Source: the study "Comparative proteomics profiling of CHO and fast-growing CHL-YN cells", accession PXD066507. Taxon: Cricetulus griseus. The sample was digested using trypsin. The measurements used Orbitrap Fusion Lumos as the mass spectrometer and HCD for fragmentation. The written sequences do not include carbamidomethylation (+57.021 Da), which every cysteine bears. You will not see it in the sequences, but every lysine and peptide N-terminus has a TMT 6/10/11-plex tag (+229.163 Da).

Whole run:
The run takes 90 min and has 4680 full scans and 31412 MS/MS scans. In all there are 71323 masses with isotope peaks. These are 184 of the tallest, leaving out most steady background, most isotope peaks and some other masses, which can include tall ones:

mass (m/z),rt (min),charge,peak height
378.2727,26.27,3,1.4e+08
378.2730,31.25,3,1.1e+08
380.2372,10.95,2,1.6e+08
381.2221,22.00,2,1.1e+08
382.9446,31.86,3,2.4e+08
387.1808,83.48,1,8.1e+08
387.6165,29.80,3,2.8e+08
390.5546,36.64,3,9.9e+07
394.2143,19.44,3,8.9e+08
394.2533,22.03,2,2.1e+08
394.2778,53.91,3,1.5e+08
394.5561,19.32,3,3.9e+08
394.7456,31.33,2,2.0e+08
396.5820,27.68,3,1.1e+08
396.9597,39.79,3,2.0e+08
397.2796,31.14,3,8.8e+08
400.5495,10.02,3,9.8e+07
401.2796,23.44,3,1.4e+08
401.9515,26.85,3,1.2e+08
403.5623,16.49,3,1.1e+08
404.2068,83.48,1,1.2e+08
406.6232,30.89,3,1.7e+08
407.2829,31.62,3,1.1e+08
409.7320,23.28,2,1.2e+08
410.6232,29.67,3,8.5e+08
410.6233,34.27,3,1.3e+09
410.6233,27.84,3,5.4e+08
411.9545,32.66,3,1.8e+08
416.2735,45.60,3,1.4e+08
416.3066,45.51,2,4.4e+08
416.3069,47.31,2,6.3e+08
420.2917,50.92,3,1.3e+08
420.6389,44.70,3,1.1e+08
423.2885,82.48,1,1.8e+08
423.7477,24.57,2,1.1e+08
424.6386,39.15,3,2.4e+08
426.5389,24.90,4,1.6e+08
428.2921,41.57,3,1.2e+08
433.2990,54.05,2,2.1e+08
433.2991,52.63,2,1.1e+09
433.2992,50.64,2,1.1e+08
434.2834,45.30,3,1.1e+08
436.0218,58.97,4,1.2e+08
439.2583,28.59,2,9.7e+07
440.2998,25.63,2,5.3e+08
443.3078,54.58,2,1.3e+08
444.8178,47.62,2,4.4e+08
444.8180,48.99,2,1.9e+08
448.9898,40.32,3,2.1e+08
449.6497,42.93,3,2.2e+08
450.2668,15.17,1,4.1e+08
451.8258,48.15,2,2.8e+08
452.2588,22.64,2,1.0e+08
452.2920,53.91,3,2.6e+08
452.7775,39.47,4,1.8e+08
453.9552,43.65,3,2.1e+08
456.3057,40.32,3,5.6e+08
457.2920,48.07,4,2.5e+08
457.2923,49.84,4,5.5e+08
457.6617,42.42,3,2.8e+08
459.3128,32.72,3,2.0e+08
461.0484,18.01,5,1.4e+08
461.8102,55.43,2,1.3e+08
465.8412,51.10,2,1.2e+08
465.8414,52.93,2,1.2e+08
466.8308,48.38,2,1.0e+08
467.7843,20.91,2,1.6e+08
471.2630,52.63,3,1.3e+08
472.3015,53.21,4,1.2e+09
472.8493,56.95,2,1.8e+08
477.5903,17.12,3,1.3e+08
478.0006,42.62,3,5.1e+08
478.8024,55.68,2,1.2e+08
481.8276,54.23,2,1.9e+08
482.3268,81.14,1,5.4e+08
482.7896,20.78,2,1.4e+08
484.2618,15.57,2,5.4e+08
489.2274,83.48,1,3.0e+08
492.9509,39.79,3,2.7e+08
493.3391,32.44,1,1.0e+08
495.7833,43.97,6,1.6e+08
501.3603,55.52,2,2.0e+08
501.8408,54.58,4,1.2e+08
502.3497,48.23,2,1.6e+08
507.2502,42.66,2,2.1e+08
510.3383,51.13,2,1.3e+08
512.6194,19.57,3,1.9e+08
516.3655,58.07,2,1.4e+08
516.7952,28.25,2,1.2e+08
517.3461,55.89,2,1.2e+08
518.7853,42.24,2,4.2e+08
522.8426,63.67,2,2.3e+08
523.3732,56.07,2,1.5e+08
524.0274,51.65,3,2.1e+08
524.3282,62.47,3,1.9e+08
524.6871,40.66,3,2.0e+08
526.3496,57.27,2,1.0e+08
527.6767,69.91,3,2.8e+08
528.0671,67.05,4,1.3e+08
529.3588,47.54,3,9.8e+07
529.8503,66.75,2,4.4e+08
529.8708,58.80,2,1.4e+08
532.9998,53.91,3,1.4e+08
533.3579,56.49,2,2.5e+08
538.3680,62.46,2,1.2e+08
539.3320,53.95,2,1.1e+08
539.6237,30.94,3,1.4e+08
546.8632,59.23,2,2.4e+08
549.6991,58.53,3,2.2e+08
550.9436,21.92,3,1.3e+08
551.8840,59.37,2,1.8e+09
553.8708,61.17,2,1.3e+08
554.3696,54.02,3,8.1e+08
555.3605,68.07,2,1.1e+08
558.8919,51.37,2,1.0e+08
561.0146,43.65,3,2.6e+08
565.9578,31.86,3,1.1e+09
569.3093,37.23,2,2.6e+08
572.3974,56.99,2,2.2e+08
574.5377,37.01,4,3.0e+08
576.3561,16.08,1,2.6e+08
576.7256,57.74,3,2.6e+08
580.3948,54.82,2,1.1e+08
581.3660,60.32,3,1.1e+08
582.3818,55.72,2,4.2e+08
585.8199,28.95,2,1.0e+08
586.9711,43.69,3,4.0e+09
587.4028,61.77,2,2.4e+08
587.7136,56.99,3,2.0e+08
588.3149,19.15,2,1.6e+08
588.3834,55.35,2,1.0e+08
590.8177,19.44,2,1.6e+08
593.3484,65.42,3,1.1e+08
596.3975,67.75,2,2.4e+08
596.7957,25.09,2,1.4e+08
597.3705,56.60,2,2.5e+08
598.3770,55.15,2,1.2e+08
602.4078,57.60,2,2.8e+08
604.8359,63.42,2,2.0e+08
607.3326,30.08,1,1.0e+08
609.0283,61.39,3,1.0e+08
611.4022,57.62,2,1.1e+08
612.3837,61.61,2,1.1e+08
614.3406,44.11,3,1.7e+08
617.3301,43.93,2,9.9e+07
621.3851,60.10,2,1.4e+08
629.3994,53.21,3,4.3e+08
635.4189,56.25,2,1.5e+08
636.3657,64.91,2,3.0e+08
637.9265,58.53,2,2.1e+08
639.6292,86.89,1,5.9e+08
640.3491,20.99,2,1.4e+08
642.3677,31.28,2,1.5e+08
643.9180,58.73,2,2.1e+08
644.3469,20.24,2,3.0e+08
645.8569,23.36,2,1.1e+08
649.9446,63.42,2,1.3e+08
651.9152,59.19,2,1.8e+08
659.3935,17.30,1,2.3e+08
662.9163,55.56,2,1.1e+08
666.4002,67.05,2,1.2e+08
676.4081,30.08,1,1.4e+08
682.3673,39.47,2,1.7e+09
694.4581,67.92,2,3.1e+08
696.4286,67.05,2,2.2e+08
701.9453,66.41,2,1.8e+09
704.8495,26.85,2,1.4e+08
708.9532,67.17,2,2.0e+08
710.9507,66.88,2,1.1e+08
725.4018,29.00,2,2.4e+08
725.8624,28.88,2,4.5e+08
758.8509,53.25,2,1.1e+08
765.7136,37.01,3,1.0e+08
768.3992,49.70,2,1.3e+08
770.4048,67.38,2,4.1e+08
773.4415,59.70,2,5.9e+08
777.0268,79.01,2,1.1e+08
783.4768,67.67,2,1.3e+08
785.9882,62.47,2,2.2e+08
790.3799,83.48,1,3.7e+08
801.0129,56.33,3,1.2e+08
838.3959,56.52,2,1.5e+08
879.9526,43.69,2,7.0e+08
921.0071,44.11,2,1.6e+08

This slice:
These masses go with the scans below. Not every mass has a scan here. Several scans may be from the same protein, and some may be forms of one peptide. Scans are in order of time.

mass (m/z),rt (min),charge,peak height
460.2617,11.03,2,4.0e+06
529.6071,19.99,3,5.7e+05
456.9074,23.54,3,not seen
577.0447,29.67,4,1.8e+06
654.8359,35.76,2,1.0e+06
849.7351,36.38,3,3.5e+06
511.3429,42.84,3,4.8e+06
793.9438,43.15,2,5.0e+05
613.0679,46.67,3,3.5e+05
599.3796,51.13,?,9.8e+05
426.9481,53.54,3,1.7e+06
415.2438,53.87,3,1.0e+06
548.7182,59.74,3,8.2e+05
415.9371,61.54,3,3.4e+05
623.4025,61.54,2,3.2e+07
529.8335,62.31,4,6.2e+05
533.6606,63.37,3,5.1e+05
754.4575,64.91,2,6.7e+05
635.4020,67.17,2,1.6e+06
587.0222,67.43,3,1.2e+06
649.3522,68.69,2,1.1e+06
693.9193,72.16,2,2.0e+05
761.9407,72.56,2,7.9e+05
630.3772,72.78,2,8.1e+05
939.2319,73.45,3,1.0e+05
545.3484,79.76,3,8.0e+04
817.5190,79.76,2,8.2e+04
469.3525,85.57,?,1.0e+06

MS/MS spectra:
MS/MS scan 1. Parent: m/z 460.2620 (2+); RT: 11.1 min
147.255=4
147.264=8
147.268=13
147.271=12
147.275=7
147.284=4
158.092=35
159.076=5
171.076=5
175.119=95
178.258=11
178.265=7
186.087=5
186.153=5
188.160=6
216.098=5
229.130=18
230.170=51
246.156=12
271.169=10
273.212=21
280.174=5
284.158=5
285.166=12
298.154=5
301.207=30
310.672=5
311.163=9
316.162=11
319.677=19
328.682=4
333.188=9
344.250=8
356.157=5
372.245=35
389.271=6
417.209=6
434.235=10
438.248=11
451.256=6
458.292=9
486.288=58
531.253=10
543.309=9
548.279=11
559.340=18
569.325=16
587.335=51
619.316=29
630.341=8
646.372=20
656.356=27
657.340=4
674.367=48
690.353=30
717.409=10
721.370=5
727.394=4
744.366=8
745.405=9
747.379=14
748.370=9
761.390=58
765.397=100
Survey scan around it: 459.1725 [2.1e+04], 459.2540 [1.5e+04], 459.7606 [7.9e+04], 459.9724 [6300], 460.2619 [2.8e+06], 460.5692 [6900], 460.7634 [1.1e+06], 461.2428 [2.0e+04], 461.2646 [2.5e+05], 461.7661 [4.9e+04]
Best hit: AANTSAR (prob. 99%)
Source protein: Mitotic spindle assembly checkpoint protein MAD1 (MAD1L1, Q80YF0)
What each peak is: y1-17 158.09; internal-SA 159.08; y1 175.12; internal-AN 186.09; internal-NT 216.10; y2-17 229.13; cleaved tag 230.17; y2 246.16; a1 273.21; b1 301.21; y3-17 316.16; y3 333.19; a2 344.25; b2 372.25; y4-17 417.21; y4 434.24; precursor-18(2+) 451.26; a3 458.29; b3 486.29; y5-17 531.25; y5 548.28; a4 559.34; b4-18 569.33; b4 587.34; y6 619.32; a5 646.37; b5-18 656.36; b5-17 657.34; b5 674.37; a6 717.41; b6-18 727.39; b6 745.41

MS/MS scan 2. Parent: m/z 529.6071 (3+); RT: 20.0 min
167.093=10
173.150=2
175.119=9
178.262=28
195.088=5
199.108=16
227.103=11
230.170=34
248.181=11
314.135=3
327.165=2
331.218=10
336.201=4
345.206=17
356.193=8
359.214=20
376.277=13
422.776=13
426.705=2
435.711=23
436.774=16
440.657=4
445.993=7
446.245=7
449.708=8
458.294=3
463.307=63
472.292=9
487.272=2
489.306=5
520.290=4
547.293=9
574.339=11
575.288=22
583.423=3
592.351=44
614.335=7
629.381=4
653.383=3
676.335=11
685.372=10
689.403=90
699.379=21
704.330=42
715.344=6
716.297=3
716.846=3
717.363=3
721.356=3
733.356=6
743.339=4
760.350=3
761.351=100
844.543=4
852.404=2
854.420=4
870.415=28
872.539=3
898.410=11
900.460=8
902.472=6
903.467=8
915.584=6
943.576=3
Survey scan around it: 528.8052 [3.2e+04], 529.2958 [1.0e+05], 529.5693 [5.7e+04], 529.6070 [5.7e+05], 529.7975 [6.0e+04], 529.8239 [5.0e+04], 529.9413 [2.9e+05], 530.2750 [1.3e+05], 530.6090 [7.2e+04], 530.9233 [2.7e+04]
Best hit: ESEEGHPESK (prob. 99%)
Source protein: 17S U2 SnRNP complex component HTATSF1 (Htatsf1, A0A9J7K1F7)
What each peak is: internal-GH-28 167.09; internal-GH 195.09; internal-PE-28 199.11; internal-PE 227.10; cleaved tag 230.17; internal-PES 314.14; a1 331.22; y4-18(2+) 336.20; y4(2+) 345.21; b1 359.21; y1 376.28; b2 446.25; b6(2+) 449.71; y2 463.31; a3 547.29; y3-18 574.34; b3 575.29; y3 592.35; a4 676.34; y4 689.40; b4 704.33; a5 733.36; b5-18 743.34; b5 761.35; a6 870.42; b6 898.41

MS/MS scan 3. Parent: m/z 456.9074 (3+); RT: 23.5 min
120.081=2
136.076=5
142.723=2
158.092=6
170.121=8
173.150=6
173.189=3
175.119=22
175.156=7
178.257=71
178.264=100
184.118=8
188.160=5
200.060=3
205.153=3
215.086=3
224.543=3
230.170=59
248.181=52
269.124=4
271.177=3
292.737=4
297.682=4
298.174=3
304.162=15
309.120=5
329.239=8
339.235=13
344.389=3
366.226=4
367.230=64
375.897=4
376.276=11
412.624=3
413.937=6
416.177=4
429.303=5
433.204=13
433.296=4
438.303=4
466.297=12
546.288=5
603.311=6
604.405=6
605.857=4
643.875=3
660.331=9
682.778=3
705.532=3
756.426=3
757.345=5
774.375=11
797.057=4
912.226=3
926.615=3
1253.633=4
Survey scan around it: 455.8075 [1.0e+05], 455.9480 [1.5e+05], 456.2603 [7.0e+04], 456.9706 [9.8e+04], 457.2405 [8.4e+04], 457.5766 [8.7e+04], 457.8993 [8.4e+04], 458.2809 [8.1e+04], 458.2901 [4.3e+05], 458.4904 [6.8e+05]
Best hit: HVENGGLEER (prob. 99%)
Source protein: Eukaryotic translation initiation factor 3 subunit L (EIF3L, G3I505)
What each peak is: y1-17 158.09; y1 175.12; b1(2+) 184.12; cleaved tag 230.17; b3(2+) 298.17; y2 304.16; a1 339.24; b1 367.23; y3-17 416.18; y3 433.20; a2 438.30; b2 466.30; y4 546.29; y5 603.31; y6 660.33; y7-17 757.35; y7 774.38

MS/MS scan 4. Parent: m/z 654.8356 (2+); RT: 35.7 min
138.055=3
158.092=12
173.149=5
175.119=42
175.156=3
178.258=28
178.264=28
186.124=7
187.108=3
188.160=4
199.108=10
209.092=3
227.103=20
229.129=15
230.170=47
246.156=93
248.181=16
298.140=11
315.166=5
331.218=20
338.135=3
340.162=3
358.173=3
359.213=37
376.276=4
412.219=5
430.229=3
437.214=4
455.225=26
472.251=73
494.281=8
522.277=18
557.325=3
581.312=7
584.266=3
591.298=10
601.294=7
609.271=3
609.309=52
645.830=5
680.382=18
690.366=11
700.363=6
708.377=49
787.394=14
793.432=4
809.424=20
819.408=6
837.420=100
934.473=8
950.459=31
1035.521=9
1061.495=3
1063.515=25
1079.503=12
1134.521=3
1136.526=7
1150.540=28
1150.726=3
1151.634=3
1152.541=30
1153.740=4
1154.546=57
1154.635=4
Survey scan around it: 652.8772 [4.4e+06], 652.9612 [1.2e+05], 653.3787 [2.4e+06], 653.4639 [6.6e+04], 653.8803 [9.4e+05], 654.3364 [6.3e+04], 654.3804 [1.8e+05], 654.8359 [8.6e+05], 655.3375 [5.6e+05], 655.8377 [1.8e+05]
Best hit: EYSVEPEAR (prob. 99%)
Source protein: Bifunctional lysine-specific demethylase and histidyl-hydroxylase (Riox2, A0A061I8U2)
What each peak is: y1-17 158.09; y1 175.12; internal-SV 187.11; internal-EP-28 199.11; internal-EP-18 209.09; internal-EP 227.10; y2-17 229.13; cleaved tag 230.17; y2 246.16; internal-PEA 298.14; a1 331.22; y3-17 358.17; b1 359.21; y4-17 455.23; y4 472.25; a2 494.28; b2 522.28; a3 581.31; y5-17 584.27; b3-18 591.30; y5 601.29; b3 609.31; precursor-18(2+) 645.83; a4 680.38; b4-18 690.37; y6 700.36; b4 708.38; y7 787.39; a5 809.42; b5-18 819.41; b5 837.42; b6 934.47; y8 950.46; a7 1035.52; b7 1063.52

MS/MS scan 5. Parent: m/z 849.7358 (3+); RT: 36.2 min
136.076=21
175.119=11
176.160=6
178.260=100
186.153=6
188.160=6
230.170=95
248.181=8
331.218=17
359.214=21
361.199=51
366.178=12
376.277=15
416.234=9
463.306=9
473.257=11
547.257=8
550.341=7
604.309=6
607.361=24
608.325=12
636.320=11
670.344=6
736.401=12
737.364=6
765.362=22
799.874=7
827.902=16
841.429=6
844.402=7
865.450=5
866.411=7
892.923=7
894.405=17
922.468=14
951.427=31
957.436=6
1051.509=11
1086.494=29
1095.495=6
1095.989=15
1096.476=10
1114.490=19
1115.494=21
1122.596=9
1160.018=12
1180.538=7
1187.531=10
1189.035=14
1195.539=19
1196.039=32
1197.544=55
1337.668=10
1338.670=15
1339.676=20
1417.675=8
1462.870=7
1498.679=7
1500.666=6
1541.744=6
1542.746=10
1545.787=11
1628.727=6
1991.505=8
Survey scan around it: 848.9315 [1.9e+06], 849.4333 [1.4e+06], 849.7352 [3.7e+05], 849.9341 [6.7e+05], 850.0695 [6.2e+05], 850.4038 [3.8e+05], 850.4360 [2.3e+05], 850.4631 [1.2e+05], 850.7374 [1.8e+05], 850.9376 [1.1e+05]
Best hit: EGGYEEGYPEREGEEGSSK (prob. 99%)
Source protein: 17S U2 SnRNP complex component HTATSF1 (Htatsf1, A0A9J7K1F7)
What each peak is: Y immonium 136.08; cleaved tag 230.17; a1 331.22; b1 359.21; y1 376.28; b2 416.23; y2 463.31; b3 473.26; y3 550.34; y9(2+) 604.31; y4 607.36; a4 608.33; b4 636.32; y5 736.40; a5 737.36; b5 765.36; y6 865.45; a6 866.41; b6 894.41; y7 922.47; b7 951.43; y8 1051.51; a8 1086.49; b8-18 1096.48; b8 1114.49; b8 isotope 1115.49

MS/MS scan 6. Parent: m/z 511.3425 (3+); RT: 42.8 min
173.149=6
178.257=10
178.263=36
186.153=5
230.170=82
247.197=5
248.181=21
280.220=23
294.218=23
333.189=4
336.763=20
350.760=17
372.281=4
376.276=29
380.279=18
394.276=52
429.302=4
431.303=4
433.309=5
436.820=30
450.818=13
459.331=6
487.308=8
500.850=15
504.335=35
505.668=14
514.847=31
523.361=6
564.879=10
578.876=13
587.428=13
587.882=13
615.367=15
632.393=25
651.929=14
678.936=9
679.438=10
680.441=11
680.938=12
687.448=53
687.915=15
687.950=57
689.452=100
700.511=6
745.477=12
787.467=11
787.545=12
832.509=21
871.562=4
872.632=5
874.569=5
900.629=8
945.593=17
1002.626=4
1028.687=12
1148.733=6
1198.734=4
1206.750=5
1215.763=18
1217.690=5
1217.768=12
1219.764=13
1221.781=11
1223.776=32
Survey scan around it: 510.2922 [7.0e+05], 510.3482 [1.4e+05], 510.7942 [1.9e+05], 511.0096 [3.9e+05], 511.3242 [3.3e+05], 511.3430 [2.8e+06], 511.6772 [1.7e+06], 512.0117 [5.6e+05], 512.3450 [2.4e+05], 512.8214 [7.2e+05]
Best hit: KLSLQQK (prob. 99%)
Source protein: 17S U2 SnRNP complex component HTATSF1 (Htatsf1, A0A9J7K1F7)
What each peak is: cleaved tag 230.17; b1(2+) 294.22; b2(2+) 350.76; y1 376.28; b3(2+) 394.28; b4(2+) 450.82; y2-17 487.31; y2 504.34; precursor-17(3+) 505.67; b5(2+) 514.85; b6(2+) 578.88; b1 587.43; y3-17 615.37; y3 632.39; b2 700.51; y4 745.48; b3 787.55; y5 832.51; a4 872.63; b4 900.63; y6 945.59; b5 1028.69

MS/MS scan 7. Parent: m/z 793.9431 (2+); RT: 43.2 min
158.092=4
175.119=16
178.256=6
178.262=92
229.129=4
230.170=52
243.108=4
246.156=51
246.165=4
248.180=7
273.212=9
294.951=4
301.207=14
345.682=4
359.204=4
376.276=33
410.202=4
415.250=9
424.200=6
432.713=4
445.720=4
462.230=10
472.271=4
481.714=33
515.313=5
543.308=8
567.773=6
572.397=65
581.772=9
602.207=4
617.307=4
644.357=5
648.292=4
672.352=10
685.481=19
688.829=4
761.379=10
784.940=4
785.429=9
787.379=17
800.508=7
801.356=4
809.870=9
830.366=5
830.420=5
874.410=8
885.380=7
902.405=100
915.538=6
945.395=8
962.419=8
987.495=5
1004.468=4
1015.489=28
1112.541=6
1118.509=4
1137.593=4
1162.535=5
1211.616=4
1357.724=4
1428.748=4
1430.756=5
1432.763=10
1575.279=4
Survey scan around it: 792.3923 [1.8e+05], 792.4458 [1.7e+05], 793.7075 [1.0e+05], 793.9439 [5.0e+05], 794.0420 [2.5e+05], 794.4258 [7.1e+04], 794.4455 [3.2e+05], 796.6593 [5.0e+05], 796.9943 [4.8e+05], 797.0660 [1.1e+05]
Best hit: ANQEDDIPVK (prob. 99%)
Source protein: E3 ubiquitin-protein ligase SHPRH (Shprh, G3HXS7)
What each peak is: cleaved tag 230.17; internal-NQ 243.11; a1 273.21; b1 301.21; y1 376.28; b2 415.25; a3 515.31; b3 543.31; y3 572.40; a4 644.36; b4 672.35; y4 685.48; precursor-18(2+) 784.94; precursor-17(2+) 785.43; b5 787.38; y5 800.51; a6 874.41; b6-17 885.38; b6 902.41; y6 915.54; a7 987.50; b7 1015.49; b8 1112.54; b9 1211.62

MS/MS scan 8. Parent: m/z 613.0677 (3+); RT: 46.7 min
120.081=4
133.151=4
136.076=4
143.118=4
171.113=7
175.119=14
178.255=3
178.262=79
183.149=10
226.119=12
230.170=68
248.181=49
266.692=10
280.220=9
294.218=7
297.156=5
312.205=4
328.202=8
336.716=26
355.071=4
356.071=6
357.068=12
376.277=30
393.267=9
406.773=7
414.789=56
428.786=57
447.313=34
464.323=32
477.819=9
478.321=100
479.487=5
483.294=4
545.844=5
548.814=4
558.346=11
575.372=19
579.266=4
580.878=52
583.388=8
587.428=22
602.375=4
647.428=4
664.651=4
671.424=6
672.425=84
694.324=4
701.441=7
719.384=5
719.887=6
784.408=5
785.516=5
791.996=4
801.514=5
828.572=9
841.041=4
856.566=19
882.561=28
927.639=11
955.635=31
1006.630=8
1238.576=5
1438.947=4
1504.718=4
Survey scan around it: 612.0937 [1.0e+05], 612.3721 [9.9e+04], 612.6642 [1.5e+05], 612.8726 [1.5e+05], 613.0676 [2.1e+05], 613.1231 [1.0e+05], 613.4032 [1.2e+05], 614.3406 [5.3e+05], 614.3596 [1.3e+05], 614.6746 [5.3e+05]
Best hit: KPTAVPLPQAK (prob. 99%)
Source protein: Translocation protein SEC63 homolog (A0A8C2MZU6)
What each peak is: internal-AV-28 143.12; internal-AV 171.11; internal-PQ 226.12; cleaved tag 230.17; b1(2+) 294.22; internal-PQA 297.16; y4-17(2+) 328.20; y4(2+) 336.72; y1 376.28; b3(2+) 393.27; b4(2+) 428.79; y2 447.31; b5(2+) 478.32; y3-17 558.35; y3 575.37; b7(2+) 583.39; b1 587.43; y4 672.43; a4 828.57; b4 856.57; y6 882.56; a5 927.64; b5 955.64

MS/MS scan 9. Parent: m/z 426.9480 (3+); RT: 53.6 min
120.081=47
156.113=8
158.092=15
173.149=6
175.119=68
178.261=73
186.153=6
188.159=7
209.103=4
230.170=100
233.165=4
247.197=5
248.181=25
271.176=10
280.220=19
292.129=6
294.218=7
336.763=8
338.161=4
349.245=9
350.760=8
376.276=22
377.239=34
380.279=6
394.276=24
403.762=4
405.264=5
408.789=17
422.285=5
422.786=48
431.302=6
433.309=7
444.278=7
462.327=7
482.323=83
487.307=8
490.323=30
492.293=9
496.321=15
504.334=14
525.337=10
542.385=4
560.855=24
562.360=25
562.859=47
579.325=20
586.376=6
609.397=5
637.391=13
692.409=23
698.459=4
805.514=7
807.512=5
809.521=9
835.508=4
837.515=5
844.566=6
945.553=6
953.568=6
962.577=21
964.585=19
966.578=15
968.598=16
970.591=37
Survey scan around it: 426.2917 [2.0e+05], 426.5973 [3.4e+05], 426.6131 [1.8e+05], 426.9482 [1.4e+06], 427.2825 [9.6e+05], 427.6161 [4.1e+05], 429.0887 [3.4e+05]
Best hit: KLSGFLR (prob. 99%)
Source protein: Bifunctional lysine-specific demethylase and histidyl-hydroxylase (Riox2, A0A061I8U2)
What each peak is: F immonium 120.08; y1-17 158.09; y1 175.12; cleaved tag 230.17; y2-17 271.18; internal-SGF 292.13; b1(2+) 294.22; b2(2+) 350.76; b3(2+) 394.28; b4(2+) 422.79; y4 492.29; b5(2+) 496.32; y5 579.33; y6 692.41; b4 844.57

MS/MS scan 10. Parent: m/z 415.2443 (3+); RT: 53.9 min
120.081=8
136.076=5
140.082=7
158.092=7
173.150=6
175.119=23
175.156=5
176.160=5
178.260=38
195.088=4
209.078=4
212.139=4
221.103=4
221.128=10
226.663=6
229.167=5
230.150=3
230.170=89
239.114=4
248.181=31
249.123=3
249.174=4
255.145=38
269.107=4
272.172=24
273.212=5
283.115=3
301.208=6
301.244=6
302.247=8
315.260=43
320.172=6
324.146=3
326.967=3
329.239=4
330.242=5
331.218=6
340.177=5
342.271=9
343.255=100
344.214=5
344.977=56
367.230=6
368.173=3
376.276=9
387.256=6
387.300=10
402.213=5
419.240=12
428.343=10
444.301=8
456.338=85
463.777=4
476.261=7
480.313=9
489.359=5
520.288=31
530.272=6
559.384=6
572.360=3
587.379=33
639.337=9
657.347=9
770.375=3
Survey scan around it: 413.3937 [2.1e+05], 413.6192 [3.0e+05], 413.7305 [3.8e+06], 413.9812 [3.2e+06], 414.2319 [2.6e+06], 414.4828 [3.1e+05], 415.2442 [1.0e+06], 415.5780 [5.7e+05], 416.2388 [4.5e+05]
Best hit: ILMHTFPR (prob. 99%)
Source protein: Nucleolar complex protein 3 homolog (NOC3L, Q91Y26)
What each peak is: F immonium 120.08; y1-17 158.09; y1 175.12; internal-HT-18 221.10; internal-TF-28 221.13; cleaved tag 230.17; internal-HT 239.11; internal-TF 249.12; y2-17 255.15; internal-MH 269.11; y2 272.17; a1 315.26; y5-18(2+) 320.17; b1 343.26; y3-17 402.21; y3 419.24; a2 428.34; b2 456.34; y4 520.29; a3 559.38; b3 587.38; y5-18 639.34; y5 657.35; y6-18 770.38

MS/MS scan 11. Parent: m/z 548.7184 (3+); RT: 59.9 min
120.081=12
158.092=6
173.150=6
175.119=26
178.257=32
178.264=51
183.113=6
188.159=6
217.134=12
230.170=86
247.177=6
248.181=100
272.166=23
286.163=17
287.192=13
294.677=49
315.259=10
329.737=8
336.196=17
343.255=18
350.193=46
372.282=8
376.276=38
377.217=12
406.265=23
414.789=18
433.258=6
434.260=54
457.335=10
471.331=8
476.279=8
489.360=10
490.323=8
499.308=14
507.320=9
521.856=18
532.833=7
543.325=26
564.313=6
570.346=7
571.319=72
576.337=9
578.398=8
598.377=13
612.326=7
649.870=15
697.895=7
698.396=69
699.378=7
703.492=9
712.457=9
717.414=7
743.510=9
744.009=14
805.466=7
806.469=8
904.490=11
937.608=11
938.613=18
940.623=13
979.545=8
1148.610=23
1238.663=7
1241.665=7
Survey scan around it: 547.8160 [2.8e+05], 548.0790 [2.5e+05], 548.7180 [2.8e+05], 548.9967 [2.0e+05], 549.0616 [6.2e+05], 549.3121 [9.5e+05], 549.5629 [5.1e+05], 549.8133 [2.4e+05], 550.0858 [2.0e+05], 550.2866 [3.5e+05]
Best hit: KALGITLIK (prob. 90%)
Source protein: Glycerol-3-phosphate dehydrogenase [NAD(+)] (Gpd1l, A0A8C2QIW2)
What each peak is: cleaved tag 230.17; b2(2+) 329.74; y1 376.28; b4(2+) 414.79; b5(2+) 471.33; y2 489.36; b6(2+) 521.86; b7(2+) 578.40; y4 703.49

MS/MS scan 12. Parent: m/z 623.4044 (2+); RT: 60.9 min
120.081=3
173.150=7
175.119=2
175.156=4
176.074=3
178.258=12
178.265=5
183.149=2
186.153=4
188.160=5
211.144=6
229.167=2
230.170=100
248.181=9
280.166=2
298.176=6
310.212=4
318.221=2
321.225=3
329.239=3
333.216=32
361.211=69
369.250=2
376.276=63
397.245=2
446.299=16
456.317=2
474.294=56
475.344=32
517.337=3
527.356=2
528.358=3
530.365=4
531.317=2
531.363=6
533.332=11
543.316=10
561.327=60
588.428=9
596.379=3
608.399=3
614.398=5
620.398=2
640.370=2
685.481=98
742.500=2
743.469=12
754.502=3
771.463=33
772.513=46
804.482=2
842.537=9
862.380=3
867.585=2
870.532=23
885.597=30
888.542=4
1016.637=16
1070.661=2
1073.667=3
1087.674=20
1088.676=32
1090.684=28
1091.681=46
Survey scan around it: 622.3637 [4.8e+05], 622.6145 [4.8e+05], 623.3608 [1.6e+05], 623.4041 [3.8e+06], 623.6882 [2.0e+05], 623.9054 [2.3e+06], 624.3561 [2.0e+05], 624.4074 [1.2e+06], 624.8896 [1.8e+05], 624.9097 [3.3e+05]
Best hit: MLSPLVK (prob. 99%)
Source protein: Phosphopantothenate--cysteine ligase (Ppcs, G3IEX5)
What each peak is: internal-PL-28 183.15; internal-PL 211.14; cleaved tag 230.17; internal-LSP-18 280.17; internal-LSP 298.18; internal-PLV 310.21; a1 333.22; b1 361.21; y1 376.28; internal-SPLV 397.25; a2 446.30; b2 474.29; y2 475.34; a3 533.33; b3-18 543.32; b3 561.33; y3 588.43; precursor-18(2+) 614.40; b4-18 640.37; y4 685.48; a5 743.47; y5-18 754.50; b5 771.46; y5 772.51; a6 842.54; y6-18 867.59; b6 870.53; y6 885.60

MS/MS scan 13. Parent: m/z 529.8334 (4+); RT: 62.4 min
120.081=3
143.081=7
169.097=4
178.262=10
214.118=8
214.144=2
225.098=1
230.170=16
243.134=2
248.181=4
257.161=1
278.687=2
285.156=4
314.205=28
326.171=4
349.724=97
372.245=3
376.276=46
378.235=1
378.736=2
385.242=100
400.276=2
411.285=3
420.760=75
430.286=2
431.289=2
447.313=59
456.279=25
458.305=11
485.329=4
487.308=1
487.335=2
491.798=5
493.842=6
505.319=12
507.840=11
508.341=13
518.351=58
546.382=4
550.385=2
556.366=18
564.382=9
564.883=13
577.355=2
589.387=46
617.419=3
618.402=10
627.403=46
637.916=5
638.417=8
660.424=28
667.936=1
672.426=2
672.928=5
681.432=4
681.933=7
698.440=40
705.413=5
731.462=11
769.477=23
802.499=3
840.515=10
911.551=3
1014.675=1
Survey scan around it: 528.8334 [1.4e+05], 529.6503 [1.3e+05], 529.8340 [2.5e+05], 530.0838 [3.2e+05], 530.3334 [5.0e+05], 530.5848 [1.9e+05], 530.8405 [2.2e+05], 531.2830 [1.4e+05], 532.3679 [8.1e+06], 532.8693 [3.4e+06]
Best hit: KITNVLFSHLEK (prob. 90%)
Source protein: RNA polymerase II-associated protein 3 (Rpap3, A0A061IKA8)
What each peak is: F immonium 120.08; cleaved tag 230.17; y1 376.28; y4(2+) 378.24; b4(2+) 458.31; y2-18 487.31; y2 505.32; b5(2+) 507.84; b5(2+) isotope 508.34; b6(2+) 564.38; b6(2+) isotope 564.88; y3 618.40; b7(2+) 637.92; b8-18(2+) 672.43; b8(2+) 681.43; b5 1014.68

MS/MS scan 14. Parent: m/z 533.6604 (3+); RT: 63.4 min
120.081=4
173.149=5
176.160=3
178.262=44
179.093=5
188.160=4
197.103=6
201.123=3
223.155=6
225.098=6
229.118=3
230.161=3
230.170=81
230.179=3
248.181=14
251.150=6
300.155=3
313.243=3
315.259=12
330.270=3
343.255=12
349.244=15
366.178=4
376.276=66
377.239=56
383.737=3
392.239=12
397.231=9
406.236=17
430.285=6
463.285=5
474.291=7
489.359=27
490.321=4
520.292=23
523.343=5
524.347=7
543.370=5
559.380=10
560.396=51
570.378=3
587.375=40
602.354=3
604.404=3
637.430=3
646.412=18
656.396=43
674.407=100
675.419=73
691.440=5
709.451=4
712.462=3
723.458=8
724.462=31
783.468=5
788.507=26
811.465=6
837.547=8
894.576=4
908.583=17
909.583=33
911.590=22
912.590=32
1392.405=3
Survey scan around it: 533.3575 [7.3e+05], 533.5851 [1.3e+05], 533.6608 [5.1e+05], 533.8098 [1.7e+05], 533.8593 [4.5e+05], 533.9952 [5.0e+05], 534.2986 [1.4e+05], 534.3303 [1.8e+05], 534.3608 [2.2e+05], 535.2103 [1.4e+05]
Best hit: FPLSHLDALK (prob. 99%)
Source protein: Bifunctional lysine-specific demethylase and histidyl-hydroxylase (Riox2, A0A061I8U2)
What each peak is: F immonium 120.08; internal-SH-28 197.10; internal-LS 201.12; internal-HL-28 223.16; internal-SH 225.10; internal-LD 229.12; cleaved tag 230.17; internal-HL 251.15; internal-LDA 300.16; a1 349.24; internal-HLD 366.18; y1 376.28; b1 377.24; b5-18(2+) 397.23; b5(2+) 406.24; y6(2+) 463.29; b2 474.29; y2 489.36; b7(2+) 520.29; y3-17 543.37; a3 559.38; y3 560.40; b3 587.38; a4 646.41; b4-18 656.40; b4 674.41; y4 675.42; a5 783.47; y5 788.51; b5 811.47

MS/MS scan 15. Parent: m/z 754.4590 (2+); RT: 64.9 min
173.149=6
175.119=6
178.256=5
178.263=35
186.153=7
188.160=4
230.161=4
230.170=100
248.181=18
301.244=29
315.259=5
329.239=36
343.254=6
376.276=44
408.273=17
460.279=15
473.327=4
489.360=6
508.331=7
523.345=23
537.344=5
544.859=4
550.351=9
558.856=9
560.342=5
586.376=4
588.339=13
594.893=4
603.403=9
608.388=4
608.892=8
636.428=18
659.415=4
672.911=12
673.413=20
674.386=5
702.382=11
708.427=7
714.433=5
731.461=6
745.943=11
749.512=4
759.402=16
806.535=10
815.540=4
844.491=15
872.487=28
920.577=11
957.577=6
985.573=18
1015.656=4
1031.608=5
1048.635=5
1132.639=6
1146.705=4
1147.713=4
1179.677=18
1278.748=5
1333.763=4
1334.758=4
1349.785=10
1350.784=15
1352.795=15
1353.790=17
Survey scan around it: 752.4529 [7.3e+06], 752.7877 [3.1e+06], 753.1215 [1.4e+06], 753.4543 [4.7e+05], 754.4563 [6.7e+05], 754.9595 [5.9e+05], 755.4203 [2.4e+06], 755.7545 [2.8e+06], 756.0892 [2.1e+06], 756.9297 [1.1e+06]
Best hit: VMQNGLLFK (prob. 99%)
Source protein: Glycerol-3-phosphate dehydrogenase [NAD(+)] (Gpd1l, A0A8C2QIW2)
What each peak is: cleaved tag 230.17; a1 301.24; b1 329.24; y1 376.28; b2 460.28; y2 523.35; a3 560.34; b3 588.34; y3 636.43; a4 674.39; b4 702.38; precursor-17(2+) 745.94; y4 749.51; b5 759.40; y5 806.54; a6 844.49; b6 872.49; y6 920.58; a7 957.58; b7 985.57; y7-17 1031.61; y7 1048.64; b8 1132.64; y8 1179.68

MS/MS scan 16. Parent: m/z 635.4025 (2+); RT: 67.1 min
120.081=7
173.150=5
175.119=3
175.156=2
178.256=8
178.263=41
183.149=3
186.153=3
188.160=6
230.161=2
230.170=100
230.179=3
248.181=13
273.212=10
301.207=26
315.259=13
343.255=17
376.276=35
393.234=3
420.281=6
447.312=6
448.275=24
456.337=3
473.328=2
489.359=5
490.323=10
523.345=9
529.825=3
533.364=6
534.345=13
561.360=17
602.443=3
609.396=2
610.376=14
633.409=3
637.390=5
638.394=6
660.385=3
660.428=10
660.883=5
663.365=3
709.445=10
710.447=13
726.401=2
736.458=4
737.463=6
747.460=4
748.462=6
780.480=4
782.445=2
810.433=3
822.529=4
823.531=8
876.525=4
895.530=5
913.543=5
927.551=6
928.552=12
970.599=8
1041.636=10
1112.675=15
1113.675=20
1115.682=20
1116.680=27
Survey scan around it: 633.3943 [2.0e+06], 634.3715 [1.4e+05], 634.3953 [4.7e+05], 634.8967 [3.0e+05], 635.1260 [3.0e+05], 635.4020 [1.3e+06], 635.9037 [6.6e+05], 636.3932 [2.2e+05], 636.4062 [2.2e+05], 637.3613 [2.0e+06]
Best hit: AFIVSFK (prob. 98%)
Source protein: Phosphopantothenate--cysteine ligase (Ppcs, G3IEX5)
What each peak is: F immonium 120.08; cleaved tag 230.17; a1 273.21; b1 301.21; y1 376.28; a2 420.28; b2 448.28; y2 523.35; a3 533.36; b3 561.36; y3 610.38; b4 660.43; y4 709.45; b5 747.46; y5 822.53; b6-18 876.53

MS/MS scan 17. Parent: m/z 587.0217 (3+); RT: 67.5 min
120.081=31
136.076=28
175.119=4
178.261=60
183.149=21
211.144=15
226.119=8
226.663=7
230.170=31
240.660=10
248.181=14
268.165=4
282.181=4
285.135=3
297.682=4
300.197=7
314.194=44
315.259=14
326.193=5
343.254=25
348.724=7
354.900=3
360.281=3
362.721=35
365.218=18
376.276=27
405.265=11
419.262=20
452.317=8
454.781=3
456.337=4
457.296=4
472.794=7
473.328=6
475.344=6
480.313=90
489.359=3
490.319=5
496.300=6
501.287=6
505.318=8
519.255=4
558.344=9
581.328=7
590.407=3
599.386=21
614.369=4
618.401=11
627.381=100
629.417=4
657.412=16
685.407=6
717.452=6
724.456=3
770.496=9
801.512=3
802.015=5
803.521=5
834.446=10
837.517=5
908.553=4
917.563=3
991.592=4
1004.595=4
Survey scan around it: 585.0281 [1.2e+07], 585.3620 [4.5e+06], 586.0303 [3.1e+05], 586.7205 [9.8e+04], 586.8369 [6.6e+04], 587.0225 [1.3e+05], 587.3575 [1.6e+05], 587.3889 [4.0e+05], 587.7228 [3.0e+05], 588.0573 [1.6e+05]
Against scan 13, this peptide measures about 357.26 Da lighter. Shared peaks include that scan's y1, y2 and y3. Shifted by that mass: scan 13's b5 to 657.41 (b4 here).
Best hit: ITNVLFSHLEK (prob. 98%)
Source protein: RNA polymerase II-associated protein 3 (Rpap3, A0A061IKA8)
What each peak is: F immonium 120.08; cleaved tag 230.17; a1 315.26; b1 343.25; y1 376.28; y2 505.32; b3 558.34; y3 618.40; a4 629.42; b4 657.41; b5 770.50; b6 917.56; b7 1004.60

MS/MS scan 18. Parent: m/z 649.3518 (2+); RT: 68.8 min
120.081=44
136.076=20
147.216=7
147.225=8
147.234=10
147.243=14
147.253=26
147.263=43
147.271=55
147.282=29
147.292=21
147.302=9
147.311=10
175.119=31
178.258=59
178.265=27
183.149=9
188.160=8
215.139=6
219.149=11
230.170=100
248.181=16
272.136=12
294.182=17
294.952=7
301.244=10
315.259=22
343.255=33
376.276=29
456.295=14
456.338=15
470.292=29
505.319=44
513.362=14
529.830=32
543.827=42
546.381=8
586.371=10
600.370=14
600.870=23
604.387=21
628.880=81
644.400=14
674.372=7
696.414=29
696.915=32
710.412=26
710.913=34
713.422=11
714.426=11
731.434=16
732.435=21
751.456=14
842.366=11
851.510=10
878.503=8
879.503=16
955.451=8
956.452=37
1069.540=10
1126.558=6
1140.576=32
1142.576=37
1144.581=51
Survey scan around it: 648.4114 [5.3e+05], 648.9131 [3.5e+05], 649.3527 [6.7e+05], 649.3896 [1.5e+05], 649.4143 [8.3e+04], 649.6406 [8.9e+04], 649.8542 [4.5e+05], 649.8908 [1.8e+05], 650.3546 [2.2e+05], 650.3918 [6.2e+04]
Best hit: LLGMSFMNR (prob. 99%)
Source protein: Leucyl-cystinyl aminopeptidase (H671_2g6297, A0A061IDG6)
What each peak is: F immonium 120.08; y1 175.12; cleaved tag 230.17; y2-17 272.14; a1 315.26; b1 343.26; b2 456.34; b3 513.36; b4 644.40; b5-18 713.42; b5 731.43; y7 842.37; b6 878.50; y8 955.45

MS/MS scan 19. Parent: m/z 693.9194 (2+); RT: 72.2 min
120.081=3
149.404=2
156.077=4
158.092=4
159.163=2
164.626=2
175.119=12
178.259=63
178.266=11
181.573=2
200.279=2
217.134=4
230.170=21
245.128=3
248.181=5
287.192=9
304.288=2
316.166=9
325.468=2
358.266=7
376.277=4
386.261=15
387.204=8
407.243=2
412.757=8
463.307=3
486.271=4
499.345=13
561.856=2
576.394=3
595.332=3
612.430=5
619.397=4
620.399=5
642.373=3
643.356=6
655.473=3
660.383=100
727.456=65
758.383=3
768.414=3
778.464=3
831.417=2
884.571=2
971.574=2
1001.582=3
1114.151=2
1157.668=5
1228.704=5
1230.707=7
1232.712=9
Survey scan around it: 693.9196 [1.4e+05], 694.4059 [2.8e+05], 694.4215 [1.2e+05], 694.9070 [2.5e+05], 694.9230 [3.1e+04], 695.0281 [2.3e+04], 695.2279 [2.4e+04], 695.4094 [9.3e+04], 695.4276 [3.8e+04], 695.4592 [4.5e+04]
Best hit: GVLLDPFAAVR (prob. 99%)
Source protein: SUN domain-containing protein 1 isoform 1 (H671_4g13330, A0A061I791)
What each peak is: F immonium 120.08; y1-17 158.09; y1 175.12; internal-PF-28 217.13; cleaved tag 230.17; internal-PF 245.13; b1 287.19; internal-PFA 316.17; a2 358.27; b2 386.26; internal-PFAA 387.20; internal-PFAAV 486.27; b3 499.35; b4 612.43; y6-17 643.36; y6 660.38; b5 727.46; y7-17 758.38; b7 971.57; y9 1001.58

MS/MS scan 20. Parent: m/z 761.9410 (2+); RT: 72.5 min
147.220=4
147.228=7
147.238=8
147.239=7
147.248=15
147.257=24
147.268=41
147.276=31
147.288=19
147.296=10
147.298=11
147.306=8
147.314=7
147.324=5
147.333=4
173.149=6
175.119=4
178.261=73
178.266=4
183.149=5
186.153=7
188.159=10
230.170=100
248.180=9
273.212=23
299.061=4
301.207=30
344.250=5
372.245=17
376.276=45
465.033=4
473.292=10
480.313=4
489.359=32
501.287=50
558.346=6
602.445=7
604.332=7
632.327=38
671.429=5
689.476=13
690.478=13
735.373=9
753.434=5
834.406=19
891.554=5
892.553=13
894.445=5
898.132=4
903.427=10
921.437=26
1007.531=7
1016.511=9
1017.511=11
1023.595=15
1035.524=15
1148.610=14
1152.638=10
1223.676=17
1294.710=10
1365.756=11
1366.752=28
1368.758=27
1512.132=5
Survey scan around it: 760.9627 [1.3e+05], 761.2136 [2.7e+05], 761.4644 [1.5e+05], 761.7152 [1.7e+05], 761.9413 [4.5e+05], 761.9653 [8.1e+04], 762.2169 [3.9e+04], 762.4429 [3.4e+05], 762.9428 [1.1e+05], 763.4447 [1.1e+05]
Best hit: AAEMMASLLK (prob. 99%)
Source protein: Kinesin-like protein (H671_3g9463, A0A061IA72)
What each peak is: cleaved tag 230.17; a1 273.21; b1 301.21; a2 344.25; b2 372.25; y1 376.28; a3 473.29; y2 489.36; b3 501.29; y3 602.45; a4 604.33; b4 632.33; y4 689.48; precursor-17(2+) 753.43; b6 834.41; y6 891.55; b7-18 903.43; b7 921.44; b8-18 1016.51

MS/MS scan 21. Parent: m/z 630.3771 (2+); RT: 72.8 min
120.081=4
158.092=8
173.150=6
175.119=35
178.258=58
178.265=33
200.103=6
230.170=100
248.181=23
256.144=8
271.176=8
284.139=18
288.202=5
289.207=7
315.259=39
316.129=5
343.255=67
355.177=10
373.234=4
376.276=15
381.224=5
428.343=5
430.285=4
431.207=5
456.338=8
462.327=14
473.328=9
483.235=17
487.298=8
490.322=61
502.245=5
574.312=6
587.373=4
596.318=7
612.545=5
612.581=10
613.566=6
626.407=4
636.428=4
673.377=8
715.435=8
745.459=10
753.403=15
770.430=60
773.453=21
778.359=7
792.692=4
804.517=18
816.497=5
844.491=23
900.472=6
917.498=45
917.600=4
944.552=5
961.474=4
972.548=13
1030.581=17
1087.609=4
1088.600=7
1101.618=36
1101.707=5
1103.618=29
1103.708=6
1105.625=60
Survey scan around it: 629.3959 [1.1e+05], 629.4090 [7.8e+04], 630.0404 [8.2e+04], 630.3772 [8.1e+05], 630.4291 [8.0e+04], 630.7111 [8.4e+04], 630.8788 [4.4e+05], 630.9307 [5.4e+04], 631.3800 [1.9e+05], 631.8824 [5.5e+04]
Best hit: LFPWAQIR (prob. 99%)
Source protein: Leucyl-cystinyl aminopeptidase (H671_2g6297, A0A061IDG6)
What each peak is: F immonium 120.08; y1-17 158.09; y1 175.12; internal-AQ 200.10; cleaved tag 230.17; internal-PW-28 256.14; y2-17 271.18; internal-PW 284.14; y2 288.20; a1 315.26; b1 343.26; internal-PWA 355.18; internal-FPW 431.21; a2 462.33; internal-PWAQ 483.24; y4 487.30; b2 490.32; internal-FPWA 502.25; b3 587.37; internal-PWAQI 596.32; y5 673.38; a4 745.46; y6-17 753.40; y6 770.43; b4 773.45; a5 816.50; b5 844.49; y7-17 900.47; y7 917.50; a6 944.55; b6 972.55

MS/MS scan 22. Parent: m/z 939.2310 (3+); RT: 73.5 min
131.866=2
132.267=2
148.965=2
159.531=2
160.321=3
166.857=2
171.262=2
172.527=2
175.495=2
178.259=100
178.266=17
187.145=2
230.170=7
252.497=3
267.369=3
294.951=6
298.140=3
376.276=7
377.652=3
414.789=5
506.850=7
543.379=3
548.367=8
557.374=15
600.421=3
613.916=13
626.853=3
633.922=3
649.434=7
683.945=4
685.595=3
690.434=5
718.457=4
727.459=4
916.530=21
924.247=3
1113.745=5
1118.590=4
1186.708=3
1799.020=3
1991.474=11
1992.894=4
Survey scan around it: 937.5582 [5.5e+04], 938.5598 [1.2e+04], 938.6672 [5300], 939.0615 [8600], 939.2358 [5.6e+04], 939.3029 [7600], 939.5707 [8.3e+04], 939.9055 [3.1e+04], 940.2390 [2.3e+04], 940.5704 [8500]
Best hit: KIQIATLASSILSDPESNIK (prob. 90%)
Source protein: Nucleolar complex protein 3 homolog (NOC3L, Q91Y26)
What each peak is: cleaved tag 230.17; y1 376.28; b3(2+) 414.79; b5(2+) 506.85; b6-18(2+) 548.37; b6(2+) 557.37; b7(2+) 613.92; b8(2+) 649.43; b9-18(2+) 683.95; y4 690.43; b10-18(2+) 727.46; y6 916.53; b6 1113.75; y8 1118.59

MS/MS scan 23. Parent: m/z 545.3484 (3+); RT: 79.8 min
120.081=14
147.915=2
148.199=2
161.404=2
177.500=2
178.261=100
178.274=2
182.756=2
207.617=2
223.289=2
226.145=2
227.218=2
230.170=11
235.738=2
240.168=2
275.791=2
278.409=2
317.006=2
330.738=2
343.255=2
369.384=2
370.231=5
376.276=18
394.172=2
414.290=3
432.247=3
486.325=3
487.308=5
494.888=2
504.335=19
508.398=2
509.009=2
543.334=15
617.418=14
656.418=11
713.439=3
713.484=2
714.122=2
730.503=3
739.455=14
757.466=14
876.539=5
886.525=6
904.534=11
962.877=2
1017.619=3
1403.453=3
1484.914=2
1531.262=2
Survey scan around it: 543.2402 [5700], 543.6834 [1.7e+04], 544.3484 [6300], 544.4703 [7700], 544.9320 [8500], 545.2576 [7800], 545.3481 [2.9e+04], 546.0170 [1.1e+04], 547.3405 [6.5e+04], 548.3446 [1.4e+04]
Best hit: LAELTFLLQK (prob. 99%)
Source protein: SUN domain-containing protein 1 isoform 1 (H671_4g13330, A0A061I791)
What each peak is: F immonium 120.08; cleaved tag 230.17; b1 343.26; y1 376.28; b2 414.29; y2-18 486.33; y2-17 487.31; y2 504.34; b3 543.33; y3 617.42; b4 656.42; y4 730.50; b5-18 739.46; b5 757.47; a6 876.54; b6-18 886.53; b6 904.53; b7 1017.62

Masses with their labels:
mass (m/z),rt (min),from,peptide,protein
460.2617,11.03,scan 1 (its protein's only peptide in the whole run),AANTSAR,MAD1L1 (rests on one peptide)
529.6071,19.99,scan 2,ESEEGHPESK,Htatsf1
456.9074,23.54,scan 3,HVENGGLEER,EIF3L
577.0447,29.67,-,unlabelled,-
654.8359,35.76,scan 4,EYSVEPEAR,Riox2
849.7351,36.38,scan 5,EGGYEEGYPEREGEEGSSK,Htatsf1
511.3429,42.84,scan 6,KLSLQQK,Htatsf1
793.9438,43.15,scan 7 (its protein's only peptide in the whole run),ANQEDDIPVK,Shprh (rests on one peptide)
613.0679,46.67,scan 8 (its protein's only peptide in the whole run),KPTAVPLPQAK,Translocation protein SEC63 homolog (A0A8C2MZU6) (rests on one peptide)
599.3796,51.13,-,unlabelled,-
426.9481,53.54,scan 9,KLSGFLR,Riox2
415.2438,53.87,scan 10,ILMHTFPR,NOC3L
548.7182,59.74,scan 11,KALGITLIK,Gpd1l
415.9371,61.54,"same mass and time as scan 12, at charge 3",MLSPLVK,Ppcs
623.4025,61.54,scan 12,MLSPLVK,Ppcs
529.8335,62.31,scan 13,KITNVLFSHLEK,Rpap3
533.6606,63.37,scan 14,FPLSHLDALK,Riox2
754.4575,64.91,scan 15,VMQNGLLFK,Gpd1l
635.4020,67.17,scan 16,AFIVSFK,Ppcs
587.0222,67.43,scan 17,ITNVLFSHLEK,Rpap3
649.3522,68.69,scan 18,LLGMSFMNR,Leucyl-cystinyl aminopeptidase (A0A061IDG6)
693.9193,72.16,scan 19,GVLLDPFAAVR,SUN domain-containing protein 1 isoform 1 (A0A061I791)
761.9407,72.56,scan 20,AAEMMASLLK,Kinesin-like protein (A0A061IA72)
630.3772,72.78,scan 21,LFPWAQIR,Leucyl-cystinyl aminopeptidase (A0A061IDG6)
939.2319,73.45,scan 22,KIQIATLASSILSDPESNIK,NOC3L
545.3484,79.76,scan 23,LAELTFLLQK,SUN domain-containing protein 1 isoform 1 (A0A061I791)
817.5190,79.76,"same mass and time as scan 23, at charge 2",LAELTFLLQK,SUN domain-containing protein 1 isoform 1 (A0A061I791)
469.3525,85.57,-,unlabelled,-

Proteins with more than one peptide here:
- Scans 2, 5 and 6: 3 peptides of 17S U2 SnRNP complex component HTATSF1 (Htatsf1, A0A9J7K1F7). These scans cover residues 240-246, 452-470 and 499-508 of its 788 residues.
- Scans 4, 9 and 14: 3 peptides of Bifunctional lysine-specific demethylase and histidyl-hydroxylase (Riox2, A0A061I8U2). These scans cover residues 208-216, 307-313 and 419-428 of its 465 residues.
- Scans 10 and 22: 2 peptides of Nucleolar complex protein 3 homolog (NOC3L, Q91Y26). These scans cover residues 215-234 and 651-658 of its 800 residues.
- Scans 11 and 15: 2 peptides of Glycerol-3-phosphate dehydrogenase [NAD(+)] (Gpd1l, A0A8C2QIW2). These scans cover residues 114-122 and 172-180 of its 351 residues.
- Scans 12 and 16: 2 peptides of Phosphopantothenate--cysteine ligase (Ppcs, G3IEX5). These scans cover residues 213-219 and 225-231 of its 311 residues.
- Scans 13 and 17: 2 peptides of RNA polymerase II-associated protein 3 (Rpap3, A0A061IKA8). These scans cover residues 633-644 of its 661 residues.
- Scans 18 and 21: 2 peptides of Leucyl-cystinyl aminopeptidase (H671_2g6297, A0A061IDG6). These scans cover residues 110-118 and 194-201 of its 1059 residues.
- Scans 19 and 23: 2 peptides of SUN domain-containing protein 1 isoform 1 (H671_4g13330, A0A061I791). These scans cover residues 42-52 and 1274-1283 of its 1679 residues.